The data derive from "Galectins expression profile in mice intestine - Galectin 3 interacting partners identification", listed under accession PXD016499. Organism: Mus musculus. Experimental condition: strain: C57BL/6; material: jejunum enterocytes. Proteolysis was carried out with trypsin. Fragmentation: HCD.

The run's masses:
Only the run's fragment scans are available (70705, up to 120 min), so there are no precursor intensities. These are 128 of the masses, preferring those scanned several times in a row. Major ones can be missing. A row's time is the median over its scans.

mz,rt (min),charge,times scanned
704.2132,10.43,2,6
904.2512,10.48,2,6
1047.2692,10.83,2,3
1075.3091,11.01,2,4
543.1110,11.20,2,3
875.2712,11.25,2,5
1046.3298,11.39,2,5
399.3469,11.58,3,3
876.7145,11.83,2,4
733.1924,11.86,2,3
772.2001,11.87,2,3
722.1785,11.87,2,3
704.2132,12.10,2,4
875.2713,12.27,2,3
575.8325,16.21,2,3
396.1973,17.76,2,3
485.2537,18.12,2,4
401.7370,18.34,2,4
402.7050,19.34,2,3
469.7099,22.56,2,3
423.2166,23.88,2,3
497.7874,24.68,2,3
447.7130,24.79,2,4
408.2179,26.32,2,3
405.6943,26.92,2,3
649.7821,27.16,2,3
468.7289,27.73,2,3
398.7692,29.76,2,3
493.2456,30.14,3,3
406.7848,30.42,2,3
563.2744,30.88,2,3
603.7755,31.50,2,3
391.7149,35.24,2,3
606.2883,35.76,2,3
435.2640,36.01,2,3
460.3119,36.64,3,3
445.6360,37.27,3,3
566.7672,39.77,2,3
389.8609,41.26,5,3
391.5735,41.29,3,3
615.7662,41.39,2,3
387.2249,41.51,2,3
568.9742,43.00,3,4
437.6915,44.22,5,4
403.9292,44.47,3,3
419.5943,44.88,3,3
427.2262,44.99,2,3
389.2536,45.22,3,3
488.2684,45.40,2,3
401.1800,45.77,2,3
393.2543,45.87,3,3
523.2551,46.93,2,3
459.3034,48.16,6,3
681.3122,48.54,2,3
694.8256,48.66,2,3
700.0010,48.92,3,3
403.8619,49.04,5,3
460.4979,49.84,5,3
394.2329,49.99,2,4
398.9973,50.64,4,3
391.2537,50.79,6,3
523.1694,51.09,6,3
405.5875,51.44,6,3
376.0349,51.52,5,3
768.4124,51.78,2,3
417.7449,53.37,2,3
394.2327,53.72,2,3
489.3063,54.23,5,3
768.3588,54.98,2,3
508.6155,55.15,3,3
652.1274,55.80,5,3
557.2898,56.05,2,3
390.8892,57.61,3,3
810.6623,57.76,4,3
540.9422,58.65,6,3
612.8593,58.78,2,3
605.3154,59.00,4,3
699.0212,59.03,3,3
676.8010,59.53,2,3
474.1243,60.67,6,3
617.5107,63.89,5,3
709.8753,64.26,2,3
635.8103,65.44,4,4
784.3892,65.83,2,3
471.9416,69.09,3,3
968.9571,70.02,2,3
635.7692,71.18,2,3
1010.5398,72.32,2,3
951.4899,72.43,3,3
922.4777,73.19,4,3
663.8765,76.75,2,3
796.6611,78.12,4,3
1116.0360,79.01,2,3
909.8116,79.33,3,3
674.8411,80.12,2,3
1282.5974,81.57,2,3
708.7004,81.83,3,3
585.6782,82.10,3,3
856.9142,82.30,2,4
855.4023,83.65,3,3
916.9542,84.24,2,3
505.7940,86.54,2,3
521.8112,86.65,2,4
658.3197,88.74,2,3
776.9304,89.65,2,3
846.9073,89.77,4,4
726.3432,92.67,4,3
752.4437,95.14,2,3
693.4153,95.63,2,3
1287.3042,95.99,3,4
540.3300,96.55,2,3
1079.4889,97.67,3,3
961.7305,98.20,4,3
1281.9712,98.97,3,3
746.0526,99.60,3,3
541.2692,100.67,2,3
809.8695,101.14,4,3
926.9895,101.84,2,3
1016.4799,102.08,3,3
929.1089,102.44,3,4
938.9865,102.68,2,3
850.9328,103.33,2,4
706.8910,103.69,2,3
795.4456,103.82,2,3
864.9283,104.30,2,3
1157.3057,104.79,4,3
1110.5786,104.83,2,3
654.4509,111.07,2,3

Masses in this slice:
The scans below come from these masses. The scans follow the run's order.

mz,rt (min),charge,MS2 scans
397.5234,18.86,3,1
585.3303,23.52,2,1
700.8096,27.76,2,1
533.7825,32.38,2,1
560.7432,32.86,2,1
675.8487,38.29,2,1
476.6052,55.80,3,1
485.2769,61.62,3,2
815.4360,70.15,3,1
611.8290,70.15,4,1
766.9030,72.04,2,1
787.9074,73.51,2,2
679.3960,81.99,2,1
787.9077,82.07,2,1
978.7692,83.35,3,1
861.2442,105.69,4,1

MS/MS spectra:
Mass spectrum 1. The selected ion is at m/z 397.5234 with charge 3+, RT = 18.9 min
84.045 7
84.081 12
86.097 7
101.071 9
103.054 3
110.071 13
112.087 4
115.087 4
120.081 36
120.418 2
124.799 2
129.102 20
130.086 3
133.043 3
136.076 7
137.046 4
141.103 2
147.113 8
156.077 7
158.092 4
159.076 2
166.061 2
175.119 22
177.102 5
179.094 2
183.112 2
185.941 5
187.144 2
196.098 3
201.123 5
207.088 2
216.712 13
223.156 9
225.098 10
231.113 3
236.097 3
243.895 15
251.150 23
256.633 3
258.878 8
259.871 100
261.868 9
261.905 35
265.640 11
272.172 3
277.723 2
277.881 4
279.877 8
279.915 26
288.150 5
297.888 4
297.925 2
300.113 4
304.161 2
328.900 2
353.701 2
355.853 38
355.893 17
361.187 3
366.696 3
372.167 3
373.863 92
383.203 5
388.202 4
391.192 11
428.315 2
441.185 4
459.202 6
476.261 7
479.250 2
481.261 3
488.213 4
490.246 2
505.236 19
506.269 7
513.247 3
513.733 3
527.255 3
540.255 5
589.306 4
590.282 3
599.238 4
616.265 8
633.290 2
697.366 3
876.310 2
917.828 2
Candidate peptides:
1. FSHSVQNSER (confident, 99%)
Annotation:
120.08 → imm. F
175.12 → y1
505.24 → y4
110.07 → imm. H
391.19 → y3
101.07 → imm. Q
616.27 → y5-NH3
84.05 → imm. E-H2O
459.20 → b4
540.26 → b5-H2O
488.21 → y4-NH3
441.19 → b4-H2O
112.09 → imm. R-NH3
158.09 → y1-NH3
372.17 → b3
513.73 → y9-NH3^2
513.25 → y9-H2O^2
196.10 → y3^2
633.29 → y5
304.16 → y2

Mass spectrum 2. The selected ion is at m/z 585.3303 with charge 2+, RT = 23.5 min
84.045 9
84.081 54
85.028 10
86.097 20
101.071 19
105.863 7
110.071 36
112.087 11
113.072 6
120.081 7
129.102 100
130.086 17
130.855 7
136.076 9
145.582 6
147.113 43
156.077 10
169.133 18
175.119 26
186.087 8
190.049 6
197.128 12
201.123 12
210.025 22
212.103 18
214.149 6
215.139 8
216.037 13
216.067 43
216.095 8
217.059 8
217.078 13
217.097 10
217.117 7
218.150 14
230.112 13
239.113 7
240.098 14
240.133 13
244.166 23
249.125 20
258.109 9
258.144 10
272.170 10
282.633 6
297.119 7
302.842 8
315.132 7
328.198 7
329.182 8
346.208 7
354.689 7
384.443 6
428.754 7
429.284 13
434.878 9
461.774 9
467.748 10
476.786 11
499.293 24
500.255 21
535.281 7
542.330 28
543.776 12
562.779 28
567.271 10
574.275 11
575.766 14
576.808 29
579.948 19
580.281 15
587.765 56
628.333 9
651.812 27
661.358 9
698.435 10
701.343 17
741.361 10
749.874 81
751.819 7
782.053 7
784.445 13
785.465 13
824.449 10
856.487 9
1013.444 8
Candidate peptides:
1. KEQLEPVQAK (confident, 99%)
Annotation:
129.10 → y1-H2O
84.08 → imm. K-NH3
147.11 → y1
576.81 → precursor-NH3^2
542.33 → y5
499.29 → b4
86.10 → imm. L/I
101.07 → imm. Q
130.09 → y1-NH3
218.15 → y2
240.13 → b2-H2O
784.45 → y7
201.12 → y2-NH3
258.14 → b2
824.45 → b7
467.75 → b8-H2O^2
628.33 → b5
84.05 → imm. E-H2O
329.18 → y3-NH3
328.20 → y3-H2O
346.21 → y3
354.69 → b6-NH3^2

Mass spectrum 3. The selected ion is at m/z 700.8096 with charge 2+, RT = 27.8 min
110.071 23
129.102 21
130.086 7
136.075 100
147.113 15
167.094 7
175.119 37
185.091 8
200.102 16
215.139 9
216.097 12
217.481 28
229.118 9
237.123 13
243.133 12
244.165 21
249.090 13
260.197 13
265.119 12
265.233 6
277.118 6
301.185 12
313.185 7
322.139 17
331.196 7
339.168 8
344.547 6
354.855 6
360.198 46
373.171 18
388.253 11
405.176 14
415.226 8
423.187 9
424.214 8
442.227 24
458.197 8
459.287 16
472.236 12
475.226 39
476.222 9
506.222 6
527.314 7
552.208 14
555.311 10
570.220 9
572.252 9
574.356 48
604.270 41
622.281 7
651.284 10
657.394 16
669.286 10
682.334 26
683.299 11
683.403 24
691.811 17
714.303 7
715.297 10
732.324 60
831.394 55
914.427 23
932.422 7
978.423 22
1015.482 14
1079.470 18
Candidate peptides:
1. TGYTM[Oxidation]VQEN[Deamidated]GQR (confident, 99%)
Annotation:
136.08 → imm. Y
732.32 → y6
831.39 → y7
360.20 → y3
604.27 → y5
475.23 → y4
175.12 → y1
914.43 → y8-CH4SO
978.42 → y8
1079.47 → y9
322.14 → b3
691.81 → precursor-H2O^2
1015.48 → y9-CH4SO
405.18 → b4-H2O
552.21 → b5-H2O
237.12 → int(YT-CO)
249.09 → int(TM[Oxidation])
265.12 → int(YT)
669.29 → b6
651.28 → b6-H2O
715.30 → y6-NH3
423.19 → b4
570.22 → b5
458.20 → y4-NH3
506.22 → b5-CH4SO

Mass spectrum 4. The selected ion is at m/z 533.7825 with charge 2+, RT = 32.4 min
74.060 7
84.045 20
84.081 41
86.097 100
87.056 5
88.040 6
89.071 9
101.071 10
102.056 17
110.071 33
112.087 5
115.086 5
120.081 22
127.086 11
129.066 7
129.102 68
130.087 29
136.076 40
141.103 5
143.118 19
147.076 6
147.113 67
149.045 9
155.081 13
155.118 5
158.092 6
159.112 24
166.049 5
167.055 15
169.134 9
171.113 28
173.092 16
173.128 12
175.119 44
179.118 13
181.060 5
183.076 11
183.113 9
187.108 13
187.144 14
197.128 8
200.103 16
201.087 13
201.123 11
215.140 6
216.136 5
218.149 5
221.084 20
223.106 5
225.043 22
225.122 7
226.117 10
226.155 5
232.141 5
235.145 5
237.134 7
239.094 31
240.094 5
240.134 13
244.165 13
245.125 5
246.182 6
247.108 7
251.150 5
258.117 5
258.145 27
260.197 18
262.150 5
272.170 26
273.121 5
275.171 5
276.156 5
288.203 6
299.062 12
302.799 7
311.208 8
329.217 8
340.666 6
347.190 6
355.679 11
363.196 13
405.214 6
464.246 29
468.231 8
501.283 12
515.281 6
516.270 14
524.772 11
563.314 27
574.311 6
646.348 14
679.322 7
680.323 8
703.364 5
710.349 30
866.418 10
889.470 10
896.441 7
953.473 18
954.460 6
Candidate peptides:
1. IGSVM[Oxidation]VTTSR (confident, 99%)
Annotation:
86.10 → imm. L/I
175.12 → y1
710.35 → y6
464.25 → y4
171.11 → b2
258.15 → b3
563.31 → y5
143.12 → a2
953.47 → y9
646.35 → y6-CH4SO
363.20 → y3
240.13 → b3-H2O
355.68 → y6^2
524.77 → precursor-H2O^2
889.47 → y9-CH4SO
468.23 → y9-H2O^2
74.06 → imm. T
896.44 → y8
158.09 → y1-NH3
405.21 → y7^2
112.09 → imm. R-NH3
262.15 → y2
245.13 → y2-NH3

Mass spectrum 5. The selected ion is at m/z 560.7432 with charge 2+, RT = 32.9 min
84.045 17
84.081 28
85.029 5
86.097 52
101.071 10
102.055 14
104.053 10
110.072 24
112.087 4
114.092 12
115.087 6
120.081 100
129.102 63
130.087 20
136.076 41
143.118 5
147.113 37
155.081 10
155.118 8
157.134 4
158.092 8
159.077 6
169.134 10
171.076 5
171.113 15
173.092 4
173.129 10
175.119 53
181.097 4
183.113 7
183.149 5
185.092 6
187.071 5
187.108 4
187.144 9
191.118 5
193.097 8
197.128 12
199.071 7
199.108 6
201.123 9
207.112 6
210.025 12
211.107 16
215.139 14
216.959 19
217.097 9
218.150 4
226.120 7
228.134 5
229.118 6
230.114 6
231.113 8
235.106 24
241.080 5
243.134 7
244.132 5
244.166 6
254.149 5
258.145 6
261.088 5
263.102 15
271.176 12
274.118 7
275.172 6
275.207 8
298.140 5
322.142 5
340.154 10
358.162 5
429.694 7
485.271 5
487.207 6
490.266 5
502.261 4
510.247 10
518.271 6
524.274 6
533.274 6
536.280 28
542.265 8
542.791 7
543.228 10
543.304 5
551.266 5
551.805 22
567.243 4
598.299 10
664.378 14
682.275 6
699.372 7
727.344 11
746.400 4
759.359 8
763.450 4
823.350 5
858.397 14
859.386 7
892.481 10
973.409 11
Candidate peptides:
1. FDMEC[Carbamidomethyl]YKK (confident, 99%)
Annotation:
120.08 → imm. F
129.10 → y1-H2O
136.08 → imm. Y
147.11 → y1
84.08 → imm. K-NH3
235.11 → a2
130.09 → y1-NH3
84.05 → imm. E-H2O
263.10 → b2
102.06 → imm. E
973.41 → y7
727.34 → y5
598.30 → y4
104.05 → imm. M
275.21 → y2
429.69 → y6^2
487.21 → y7^2

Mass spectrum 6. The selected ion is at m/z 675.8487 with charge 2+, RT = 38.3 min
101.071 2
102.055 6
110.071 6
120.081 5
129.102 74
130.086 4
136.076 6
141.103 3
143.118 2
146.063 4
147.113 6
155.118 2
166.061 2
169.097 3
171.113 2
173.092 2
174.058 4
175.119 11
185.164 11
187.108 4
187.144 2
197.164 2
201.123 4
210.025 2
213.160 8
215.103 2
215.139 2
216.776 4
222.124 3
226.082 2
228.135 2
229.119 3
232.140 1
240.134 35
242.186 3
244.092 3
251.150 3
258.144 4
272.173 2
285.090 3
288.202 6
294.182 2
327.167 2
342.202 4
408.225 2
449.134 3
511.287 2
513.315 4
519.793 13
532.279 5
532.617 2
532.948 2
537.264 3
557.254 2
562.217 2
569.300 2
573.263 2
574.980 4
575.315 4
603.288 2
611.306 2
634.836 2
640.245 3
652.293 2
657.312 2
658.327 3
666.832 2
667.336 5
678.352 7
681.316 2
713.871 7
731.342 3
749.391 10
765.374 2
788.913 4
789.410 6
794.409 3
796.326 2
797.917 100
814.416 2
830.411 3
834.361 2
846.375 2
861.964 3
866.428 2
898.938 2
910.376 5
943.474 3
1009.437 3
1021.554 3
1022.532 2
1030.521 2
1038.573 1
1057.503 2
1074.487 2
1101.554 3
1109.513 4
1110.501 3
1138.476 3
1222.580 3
Candidate peptides:
1. KLNETLDENFK (fairly confident, 90%)
Annotation:
129.10 → y1-H2O
102.06 → imm. E
147.11 → y1
120.08 → imm. F
667.34 → precursor-NH3^2
1109.51 → y9
130.09 → y1-NH3
537.26 → y4
943.47 → b8
1222.58 → y10
242.19 → b2
294.18 → y2
866.43 → y7
666.83 → precursor-H2O^2
652.29 → y5
1057.50 → b9
408.23 → y3
569.30 → b5-NH3
814.42 → b7
765.37 → y6
603.29 → y10-NH3^2

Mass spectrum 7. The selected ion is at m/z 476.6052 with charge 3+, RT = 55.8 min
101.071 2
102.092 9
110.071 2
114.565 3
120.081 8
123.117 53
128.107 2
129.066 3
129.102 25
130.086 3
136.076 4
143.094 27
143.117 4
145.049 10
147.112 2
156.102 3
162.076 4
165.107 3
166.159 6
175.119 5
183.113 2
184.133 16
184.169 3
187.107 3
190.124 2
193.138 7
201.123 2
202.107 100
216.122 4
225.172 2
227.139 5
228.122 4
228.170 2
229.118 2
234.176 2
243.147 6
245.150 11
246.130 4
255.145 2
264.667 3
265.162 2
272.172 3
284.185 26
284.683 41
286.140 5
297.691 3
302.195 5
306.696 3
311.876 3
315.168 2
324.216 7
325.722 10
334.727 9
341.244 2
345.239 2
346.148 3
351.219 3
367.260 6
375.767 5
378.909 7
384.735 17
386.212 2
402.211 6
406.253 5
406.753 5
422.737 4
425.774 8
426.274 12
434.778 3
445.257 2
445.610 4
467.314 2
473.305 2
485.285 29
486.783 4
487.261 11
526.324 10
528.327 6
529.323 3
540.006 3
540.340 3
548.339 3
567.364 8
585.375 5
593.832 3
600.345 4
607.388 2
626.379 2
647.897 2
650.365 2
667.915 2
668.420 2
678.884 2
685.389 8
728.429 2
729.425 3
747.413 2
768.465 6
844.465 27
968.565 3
Candidate peptides:
1. AGLDVKPFITNPR (fairly confident, 90%)
Annotation:
844.47 → y7
487.26 → y4
120.08 → imm. F
175.12 → y1
486.78 → y8^2
422.74 → y7^2
600.35 → y5
272.17 → y2
593.83 → y10^2
129.07 → b2
747.41 → y6
101.07 → a2
678.88 → y12^2
386.21 → y3
255.15 → y2-NH3

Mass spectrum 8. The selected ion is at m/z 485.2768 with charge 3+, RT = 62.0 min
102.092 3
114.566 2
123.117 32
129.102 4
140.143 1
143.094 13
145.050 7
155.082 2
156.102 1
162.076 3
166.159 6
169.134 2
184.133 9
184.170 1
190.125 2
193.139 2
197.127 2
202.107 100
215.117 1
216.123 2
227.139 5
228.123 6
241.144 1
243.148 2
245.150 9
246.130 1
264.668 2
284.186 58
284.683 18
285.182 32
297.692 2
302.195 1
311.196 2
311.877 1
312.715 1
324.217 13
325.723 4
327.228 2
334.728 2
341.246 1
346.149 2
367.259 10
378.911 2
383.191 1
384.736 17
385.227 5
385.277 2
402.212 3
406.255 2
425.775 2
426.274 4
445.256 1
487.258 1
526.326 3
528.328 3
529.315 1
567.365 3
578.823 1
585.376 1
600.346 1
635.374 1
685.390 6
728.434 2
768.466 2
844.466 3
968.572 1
Candidate peptides:
1. [Delta:H(2)C(2)]-AGLDVKPFITNPR (doubtful, 35%)
2. another sequence or form (leaning, 65%)
Annotation:
844.47 → y7
155.08 → b2
487.26 → y4
383.19 → b4
600.35 → y5

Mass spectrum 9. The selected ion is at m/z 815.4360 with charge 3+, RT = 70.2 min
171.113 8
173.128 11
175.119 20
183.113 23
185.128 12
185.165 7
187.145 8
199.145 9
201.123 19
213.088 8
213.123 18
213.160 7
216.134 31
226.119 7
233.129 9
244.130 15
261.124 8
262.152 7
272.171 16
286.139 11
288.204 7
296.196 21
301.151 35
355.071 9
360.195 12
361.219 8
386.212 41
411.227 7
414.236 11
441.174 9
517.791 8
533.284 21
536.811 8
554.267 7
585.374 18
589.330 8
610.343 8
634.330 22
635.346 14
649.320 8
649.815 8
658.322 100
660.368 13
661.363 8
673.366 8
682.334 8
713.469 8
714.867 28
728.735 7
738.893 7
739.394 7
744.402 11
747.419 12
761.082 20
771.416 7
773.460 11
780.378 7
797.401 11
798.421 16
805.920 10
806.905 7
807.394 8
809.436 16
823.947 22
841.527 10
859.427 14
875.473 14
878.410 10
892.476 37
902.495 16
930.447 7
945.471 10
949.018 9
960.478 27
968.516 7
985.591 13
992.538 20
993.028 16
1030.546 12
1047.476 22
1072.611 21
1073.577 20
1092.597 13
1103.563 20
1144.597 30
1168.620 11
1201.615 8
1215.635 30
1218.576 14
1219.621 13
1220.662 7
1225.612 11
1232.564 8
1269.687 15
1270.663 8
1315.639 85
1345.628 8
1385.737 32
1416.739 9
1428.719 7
Candidate peptides:
1. YPSLSLHGIEGAFSGSGAKTVIPR (confident, 99%)
Annotation:
892.48 → y18^2
823.95 → y17^2
1072.61 → y11
175.12 → y1
761.08 → y23^3
992.54 → y20^2
585.37 → y5
798.42 → b7
809.44 → precursor-H2O^3
272.17 → y2
1092.60 → y22^2
985.59 → y10
1225.61 → b12
841.53 → y8
949.02 → y19^2
233.13 → a2
610.34 → y12^2
713.47 → y6
536.81 → y11^2
661.36 → b6
261.12 → b2
728.74 → y22^3
739.39 → y15^2 isotope
968.52 → b9
738.89 → y15^2

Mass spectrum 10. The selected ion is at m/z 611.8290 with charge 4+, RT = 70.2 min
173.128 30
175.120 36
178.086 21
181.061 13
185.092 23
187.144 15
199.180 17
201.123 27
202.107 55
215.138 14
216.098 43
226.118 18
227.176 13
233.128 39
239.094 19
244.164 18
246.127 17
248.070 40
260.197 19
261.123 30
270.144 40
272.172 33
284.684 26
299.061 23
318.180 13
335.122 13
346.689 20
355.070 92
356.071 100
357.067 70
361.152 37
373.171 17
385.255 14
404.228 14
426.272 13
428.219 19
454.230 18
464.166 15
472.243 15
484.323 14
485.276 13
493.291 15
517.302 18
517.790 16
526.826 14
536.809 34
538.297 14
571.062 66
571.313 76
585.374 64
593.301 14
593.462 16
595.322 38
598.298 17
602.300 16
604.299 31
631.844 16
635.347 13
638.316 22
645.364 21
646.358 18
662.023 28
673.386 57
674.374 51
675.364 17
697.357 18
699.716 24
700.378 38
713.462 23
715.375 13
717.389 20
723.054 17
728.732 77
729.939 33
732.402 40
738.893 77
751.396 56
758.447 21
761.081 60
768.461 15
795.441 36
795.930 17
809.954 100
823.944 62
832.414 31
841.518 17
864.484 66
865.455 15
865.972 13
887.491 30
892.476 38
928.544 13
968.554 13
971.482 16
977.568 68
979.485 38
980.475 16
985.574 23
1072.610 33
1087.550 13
The same neutral mass as scan 9, at another charge and at about the same time. The peaks in common include scan 9's y10, y11, y11^2, y15^2, y17^2, y18^2, y22^3 and y23^3.
Candidate peptides:
1. YPSLSLHGIEGAFSGSGAKTVIPR (confident, 99%)
Annotation:
728.73 → y22^3
738.89 → y15^2
571.31 → y23^4 isotope
571.06 → y23^4
585.37 → y5
823.94 → y17^2
761.08 → y23^3
674.37 → y14^2
216.10 → int(SGA)
233.13 → a2
892.48 → y18^2
595.32 → y18^3
795.44 → y16^2
175.12 → y1
536.81 → y11^2
272.17 → y2
1072.61 → y11
604.30 → b12-H2O^2
261.12 → b2
662.02 → y20^3
699.72 → y21^3
713.46 → y6
985.57 → y10
428.22 → b8^2
841.52 → y8
493.29 → y10^2
484.32 → y4
385.26 → y3
928.54 → y9
635.35 → int(PSLSLH)
968.55 → y10-NH3
Looks chimeric with: SC[Carbamidomethyl]LLLQFTDK, 2+, precursor 612.82. Ions: b2 248.07, b3 361.15, y5 638.32, b6 715.38, y6 751.40, y7 864.48, y8 977.57

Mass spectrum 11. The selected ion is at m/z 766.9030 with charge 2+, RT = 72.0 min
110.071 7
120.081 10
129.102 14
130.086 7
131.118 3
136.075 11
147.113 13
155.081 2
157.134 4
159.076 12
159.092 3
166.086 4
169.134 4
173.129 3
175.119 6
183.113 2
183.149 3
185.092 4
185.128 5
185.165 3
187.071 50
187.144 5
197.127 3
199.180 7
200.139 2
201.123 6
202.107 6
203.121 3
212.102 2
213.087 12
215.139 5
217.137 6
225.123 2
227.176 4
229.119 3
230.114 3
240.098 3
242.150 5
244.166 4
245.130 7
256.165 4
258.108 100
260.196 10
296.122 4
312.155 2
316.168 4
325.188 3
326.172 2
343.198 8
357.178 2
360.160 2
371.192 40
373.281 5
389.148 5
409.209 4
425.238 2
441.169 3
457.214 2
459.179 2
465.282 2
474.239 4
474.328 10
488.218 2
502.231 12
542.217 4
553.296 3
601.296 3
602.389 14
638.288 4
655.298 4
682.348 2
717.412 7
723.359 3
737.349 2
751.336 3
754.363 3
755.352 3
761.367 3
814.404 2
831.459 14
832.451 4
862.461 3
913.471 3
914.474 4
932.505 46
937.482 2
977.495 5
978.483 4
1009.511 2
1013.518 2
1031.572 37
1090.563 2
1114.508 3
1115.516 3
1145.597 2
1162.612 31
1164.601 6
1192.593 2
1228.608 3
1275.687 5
Candidate peptides:
1. DAALMVTNDGATILK (confident, 99%)
Annotation:
258.11 → b3
187.07 → b2
932.51 → y9
371.19 → b4
1031.57 → y10
1162.61 → y11
602.39 → y6
129.10 → y1-H2O
831.46 → y8
147.11 → y1
502.23 → b5
159.08 → a2
260.20 → y2
474.33 → y4
343.20 → a4
245.13 → int(LM)
130.09 → y1-NH3
717.41 → y7
199.18 → int(IL-CO)
217.14 → int(LM-CO)
201.12 → int(VT)
215.14 → int(TI)
185.13 → int(AL)
373.28 → y3
187.14 → int(TI-CO)
1275.69 → y12
157.13 → int(AL-CO)
474.24 → a5
256.17 → int(AAL)
227.18 → int(IL)
316.17 → int(ALM)
173.13 → int(VT-CO)
230.11 → a3
601.30 → b6
240.10 → b3-H2O
197.13 → int(TI-H2O)
183.11 → int(VT-H2O)

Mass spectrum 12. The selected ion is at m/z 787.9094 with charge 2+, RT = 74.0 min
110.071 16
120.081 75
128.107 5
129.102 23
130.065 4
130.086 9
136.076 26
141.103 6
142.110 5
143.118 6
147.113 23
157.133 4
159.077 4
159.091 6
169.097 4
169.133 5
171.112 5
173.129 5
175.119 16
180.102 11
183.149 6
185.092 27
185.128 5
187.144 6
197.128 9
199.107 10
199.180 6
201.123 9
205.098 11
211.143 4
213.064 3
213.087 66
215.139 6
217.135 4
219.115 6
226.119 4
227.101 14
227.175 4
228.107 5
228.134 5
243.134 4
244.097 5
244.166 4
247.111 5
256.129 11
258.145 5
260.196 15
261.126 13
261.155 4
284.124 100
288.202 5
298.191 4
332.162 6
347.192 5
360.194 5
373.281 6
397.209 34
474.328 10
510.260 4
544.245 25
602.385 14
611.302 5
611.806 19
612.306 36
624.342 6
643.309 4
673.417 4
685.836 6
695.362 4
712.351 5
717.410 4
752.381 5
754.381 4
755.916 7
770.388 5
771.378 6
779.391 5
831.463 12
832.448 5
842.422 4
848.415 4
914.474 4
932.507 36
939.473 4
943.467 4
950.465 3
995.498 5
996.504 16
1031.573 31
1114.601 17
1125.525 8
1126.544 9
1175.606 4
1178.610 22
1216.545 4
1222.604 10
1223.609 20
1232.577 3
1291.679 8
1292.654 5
Relative to scan 11, this peptide measures about 42.01 Da heavier. Shared peaks include scan 11's y2, y3, y4, y6, y7, y8, y9 and y10. Shifted by that mass: that scan's b5 to 544.25, b6 to 643.31.
Candidate peptides:
1. [Delta:H(2)C(2)]-DAALM[Oxidation]VTNDGATILK (fairly confident, 90%)
Annotation:
284.12 → b3
213.09 → b2
932.51 → y9
397.21 → b4
1031.57 → y10
185.09 → a2
544.25 → b5
147.11 → y1
129.10 → y1-H2O
1178.61 → y11
260.20 → y2
602.39 → y6
261.13 → int(LM[Oxidation])
831.46 → y8
256.13 → a3
474.33 → y4
197.13 → int(TI-H2O)
130.09 → y1-NH3
201.12 → int(VT)
1291.68 → y12
187.14 → int(TI-CO)
199.18 → int(IL-CO)
219.12 → int(M[Oxidation]V-CO)
215.14 → int(TI)
332.16 → int(ALM[Oxidation])
373.28 → y3
247.11 → int(M[Oxidation]V)
173.13 → int(VT-CO)
360.19 → int(LM[Oxidation]V)
185.13 → int(AL)
779.39 → precursor-NH3^2
157.13 → int(AL-CO)
643.31 → b6
717.41 → y7
227.18 → int(IL)

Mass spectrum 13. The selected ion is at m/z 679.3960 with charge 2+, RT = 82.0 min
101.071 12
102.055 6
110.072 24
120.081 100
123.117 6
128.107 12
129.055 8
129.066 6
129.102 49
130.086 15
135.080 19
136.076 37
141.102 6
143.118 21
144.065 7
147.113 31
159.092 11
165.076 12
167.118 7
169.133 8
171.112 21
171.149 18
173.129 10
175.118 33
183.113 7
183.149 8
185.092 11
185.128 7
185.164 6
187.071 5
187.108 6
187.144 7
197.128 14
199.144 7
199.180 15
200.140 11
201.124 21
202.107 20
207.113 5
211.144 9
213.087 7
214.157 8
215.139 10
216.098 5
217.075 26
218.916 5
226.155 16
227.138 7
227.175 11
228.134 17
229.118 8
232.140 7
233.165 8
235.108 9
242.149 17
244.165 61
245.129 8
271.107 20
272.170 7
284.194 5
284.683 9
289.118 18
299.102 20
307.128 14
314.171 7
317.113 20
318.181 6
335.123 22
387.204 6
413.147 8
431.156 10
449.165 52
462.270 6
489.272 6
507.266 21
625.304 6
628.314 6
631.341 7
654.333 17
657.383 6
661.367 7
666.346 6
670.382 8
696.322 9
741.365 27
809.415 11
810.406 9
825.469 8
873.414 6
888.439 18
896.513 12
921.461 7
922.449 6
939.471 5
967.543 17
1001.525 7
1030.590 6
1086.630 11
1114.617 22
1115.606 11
Candidate peptides:
1. [Acetyl]-TRIEGLLAAFPK (tentative, 40%)
2. another sequence or form (tentative, 60%)
Annotation:
120.08 → imm. F
244.17 → y2
129.10 → y1-H2O
147.11 → y1
1114.62 → b10
967.54 → b9
226.16 → y2-H2O
130.09 → y1-NH3
896.51 → b8
1086.63 → a10
670.38 → precursor-H2O^2
825.47 → b7
227.14 → y2-NH3
144.07 → b1
272.17 → a2
462.27 → y4
102.06 → imm. E
284.19 → int(GLL)

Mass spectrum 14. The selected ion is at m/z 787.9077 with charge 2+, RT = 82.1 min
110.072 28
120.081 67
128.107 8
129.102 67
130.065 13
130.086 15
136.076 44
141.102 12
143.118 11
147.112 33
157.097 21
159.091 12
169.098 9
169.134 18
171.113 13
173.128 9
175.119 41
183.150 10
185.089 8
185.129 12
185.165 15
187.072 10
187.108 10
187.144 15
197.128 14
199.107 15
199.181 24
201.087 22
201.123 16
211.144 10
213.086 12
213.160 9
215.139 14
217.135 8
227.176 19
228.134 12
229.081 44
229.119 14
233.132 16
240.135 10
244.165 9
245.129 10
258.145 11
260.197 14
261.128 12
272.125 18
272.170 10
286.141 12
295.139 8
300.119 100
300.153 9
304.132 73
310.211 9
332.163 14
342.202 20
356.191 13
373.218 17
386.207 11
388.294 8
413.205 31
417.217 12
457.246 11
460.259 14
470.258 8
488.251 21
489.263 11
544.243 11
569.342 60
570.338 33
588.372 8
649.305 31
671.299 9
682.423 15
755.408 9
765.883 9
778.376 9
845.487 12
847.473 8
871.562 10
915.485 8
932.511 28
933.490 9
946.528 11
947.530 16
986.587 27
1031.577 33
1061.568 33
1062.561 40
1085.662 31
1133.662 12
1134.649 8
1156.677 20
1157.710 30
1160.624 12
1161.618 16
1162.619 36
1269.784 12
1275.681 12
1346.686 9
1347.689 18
Compared with scan 11, the neutral mass is about 42.01 Da heavier. The peaks in common include that scan's y1, y2, y9, y10, y11 and y12. Shifted by that mass: that scan's b2 to 229.08, b3 to 300.12, b4 to 413.21, b5 to 544.24.
Candidate peptides:
1. [Acetyl]-DAALMVTNDGATILK (fairly confident, 85%)
2. another sequence or form (doubtful, 15%)
Annotation:
300.12 → b3
129.10 → y1-H2O
229.08 → b2
1162.62 → y11
147.11 → y1
1031.58 → y10
413.21 → b4
932.51 → y9
201.09 → a2
272.13 → a3
130.09 → y1-NH3
260.20 → y2
332.16 → int(MVT)
1275.68 → y12
544.24 → b5
915.49 → y9-NH3

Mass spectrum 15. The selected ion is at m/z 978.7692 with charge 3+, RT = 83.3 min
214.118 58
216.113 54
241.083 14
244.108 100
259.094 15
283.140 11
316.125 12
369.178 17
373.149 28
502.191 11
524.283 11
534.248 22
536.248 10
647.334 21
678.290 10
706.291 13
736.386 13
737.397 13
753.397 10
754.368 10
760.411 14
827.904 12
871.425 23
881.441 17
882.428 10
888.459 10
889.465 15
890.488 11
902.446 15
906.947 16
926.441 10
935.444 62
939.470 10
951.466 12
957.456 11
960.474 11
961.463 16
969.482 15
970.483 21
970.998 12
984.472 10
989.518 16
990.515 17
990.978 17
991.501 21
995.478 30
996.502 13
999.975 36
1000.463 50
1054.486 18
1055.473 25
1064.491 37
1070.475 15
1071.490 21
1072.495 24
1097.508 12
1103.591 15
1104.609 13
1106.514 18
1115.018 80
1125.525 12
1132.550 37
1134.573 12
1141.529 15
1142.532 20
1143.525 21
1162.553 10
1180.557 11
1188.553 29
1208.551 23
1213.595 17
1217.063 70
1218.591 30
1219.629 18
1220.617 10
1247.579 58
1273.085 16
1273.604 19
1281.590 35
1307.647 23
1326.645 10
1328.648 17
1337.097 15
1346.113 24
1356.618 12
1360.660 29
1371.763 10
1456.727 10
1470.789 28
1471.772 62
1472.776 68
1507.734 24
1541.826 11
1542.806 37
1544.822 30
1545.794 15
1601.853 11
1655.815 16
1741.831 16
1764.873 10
Candidate peptides:
1. GWEEGFTEEGASFFIDHNQQTTTFR (confident, 99%)
Annotation:
244.11 → b2
1115.02 → y19^2
1217.06 → y21^2
935.44 → y16^2
1247.58 → y10
216.11 → a2
1064.49 → y18^2
1132.55 → y9
999.98 → y17^2
1281.59 → y22^2
995.48 → y8
1360.66 → y11
1188.55 → y20^2
373.15 → b3
1055.47 → y18-H2O^2
1346.11 → y23^2
1507.73 → y12
1208.55 → y21-NH3^2
871.43 → y14^2
1106.51 → y19-NH3^2
881.44 → y7
990.98 → y17-H2O^2
906.95 → y15^2
1741.83 → y14
1273.09 → y22-NH3^2
1337.10 → y23-H2O^2
259.09 → int(EE)
241.08 → int(EE-H2O)
706.29 → b6
827.90 → y13^2
502.19 → b4
524.28 → y4
753.40 → y6
678.29 → a6
926.44 → y16-H2O^2
754.37 → y12^2

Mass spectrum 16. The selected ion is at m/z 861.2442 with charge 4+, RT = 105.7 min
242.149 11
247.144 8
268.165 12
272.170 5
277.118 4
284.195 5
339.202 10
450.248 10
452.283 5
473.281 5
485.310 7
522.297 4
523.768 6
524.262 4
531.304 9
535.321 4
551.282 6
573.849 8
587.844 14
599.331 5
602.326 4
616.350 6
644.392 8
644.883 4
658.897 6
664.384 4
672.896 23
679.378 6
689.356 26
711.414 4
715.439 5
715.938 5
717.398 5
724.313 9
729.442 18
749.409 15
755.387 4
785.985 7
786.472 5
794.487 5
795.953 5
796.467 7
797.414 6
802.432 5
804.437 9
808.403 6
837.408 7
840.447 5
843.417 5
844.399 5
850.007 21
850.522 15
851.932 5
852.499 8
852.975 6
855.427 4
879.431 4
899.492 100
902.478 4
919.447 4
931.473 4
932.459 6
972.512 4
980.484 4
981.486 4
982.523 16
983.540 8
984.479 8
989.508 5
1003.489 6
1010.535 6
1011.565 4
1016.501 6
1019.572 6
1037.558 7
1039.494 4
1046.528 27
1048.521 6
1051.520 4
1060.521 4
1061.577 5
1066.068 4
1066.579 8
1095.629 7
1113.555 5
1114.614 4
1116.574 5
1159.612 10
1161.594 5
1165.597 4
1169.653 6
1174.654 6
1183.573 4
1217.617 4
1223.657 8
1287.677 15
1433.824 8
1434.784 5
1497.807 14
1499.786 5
Candidate peptides:
1. VFPPNLEKPTLAIIGLIQPLGAIM[Oxidation]PISELQGR (fairly confident, 90%)
Annotation:
899.49 → y8
1046.53 → y9
689.36 → y6
982.52 → y9-CH4SO
1287.68 → y12
749.41 → y14^2
1497.81 → y14
268.17 → int(PLG)
242.15 → int(LGA)
1159.61 → y10
339.20 → int(IQP)
450.25 → y8^2
804.44 → y15-H2O^2
247.14 → b2
852.50 → b16^2
551.28 → int(PPNLE)
679.38 → int(PPNLEK)
523.77 → y9^2
797.41 → b7
795.95 → b15^2
284.20 → int(IIG)
473.28 → y4
452.28 → int(LIQP)
802.43 → y7
602.33 → y5
1011.57 → y19^2

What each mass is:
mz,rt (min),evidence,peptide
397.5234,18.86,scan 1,FSHSVQNSER
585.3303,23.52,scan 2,KEQLEPVQAK
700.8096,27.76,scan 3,TGYTM[Oxidation]VQEN[Deamidated]GQR
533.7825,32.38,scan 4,IGSVM[Oxidation]VTTSR
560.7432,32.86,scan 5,FDMEC[Carbamidomethyl]YKK
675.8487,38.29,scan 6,KLNETLDENFK
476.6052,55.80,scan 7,AGLDVKPFITNPR
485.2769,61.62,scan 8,[Delta:H(2)C(2)]-AGLDVKPFITNPR (only a guess)
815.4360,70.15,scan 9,YPSLSLHGIEGAFSGSGAKTVIPR
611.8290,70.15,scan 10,YPSLSLHGIEGAFSGSGAKTVIPR
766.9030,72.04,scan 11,DAALMVTNDGATILK
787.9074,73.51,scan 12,[Delta:H(2)C(2)]-DAALM[Oxidation]VTNDGATILK
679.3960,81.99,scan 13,[Acetyl]-TRIEGLLAAFPK (only a guess)
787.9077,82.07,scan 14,[Acetyl]-DAALMVTNDGATILK
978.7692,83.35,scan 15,GWEEGFTEEGASFFIDHNQQTTTFR
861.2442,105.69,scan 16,VFPPNLEKPTLAIIGLIQPLGAIM[Oxidation]PISELQGR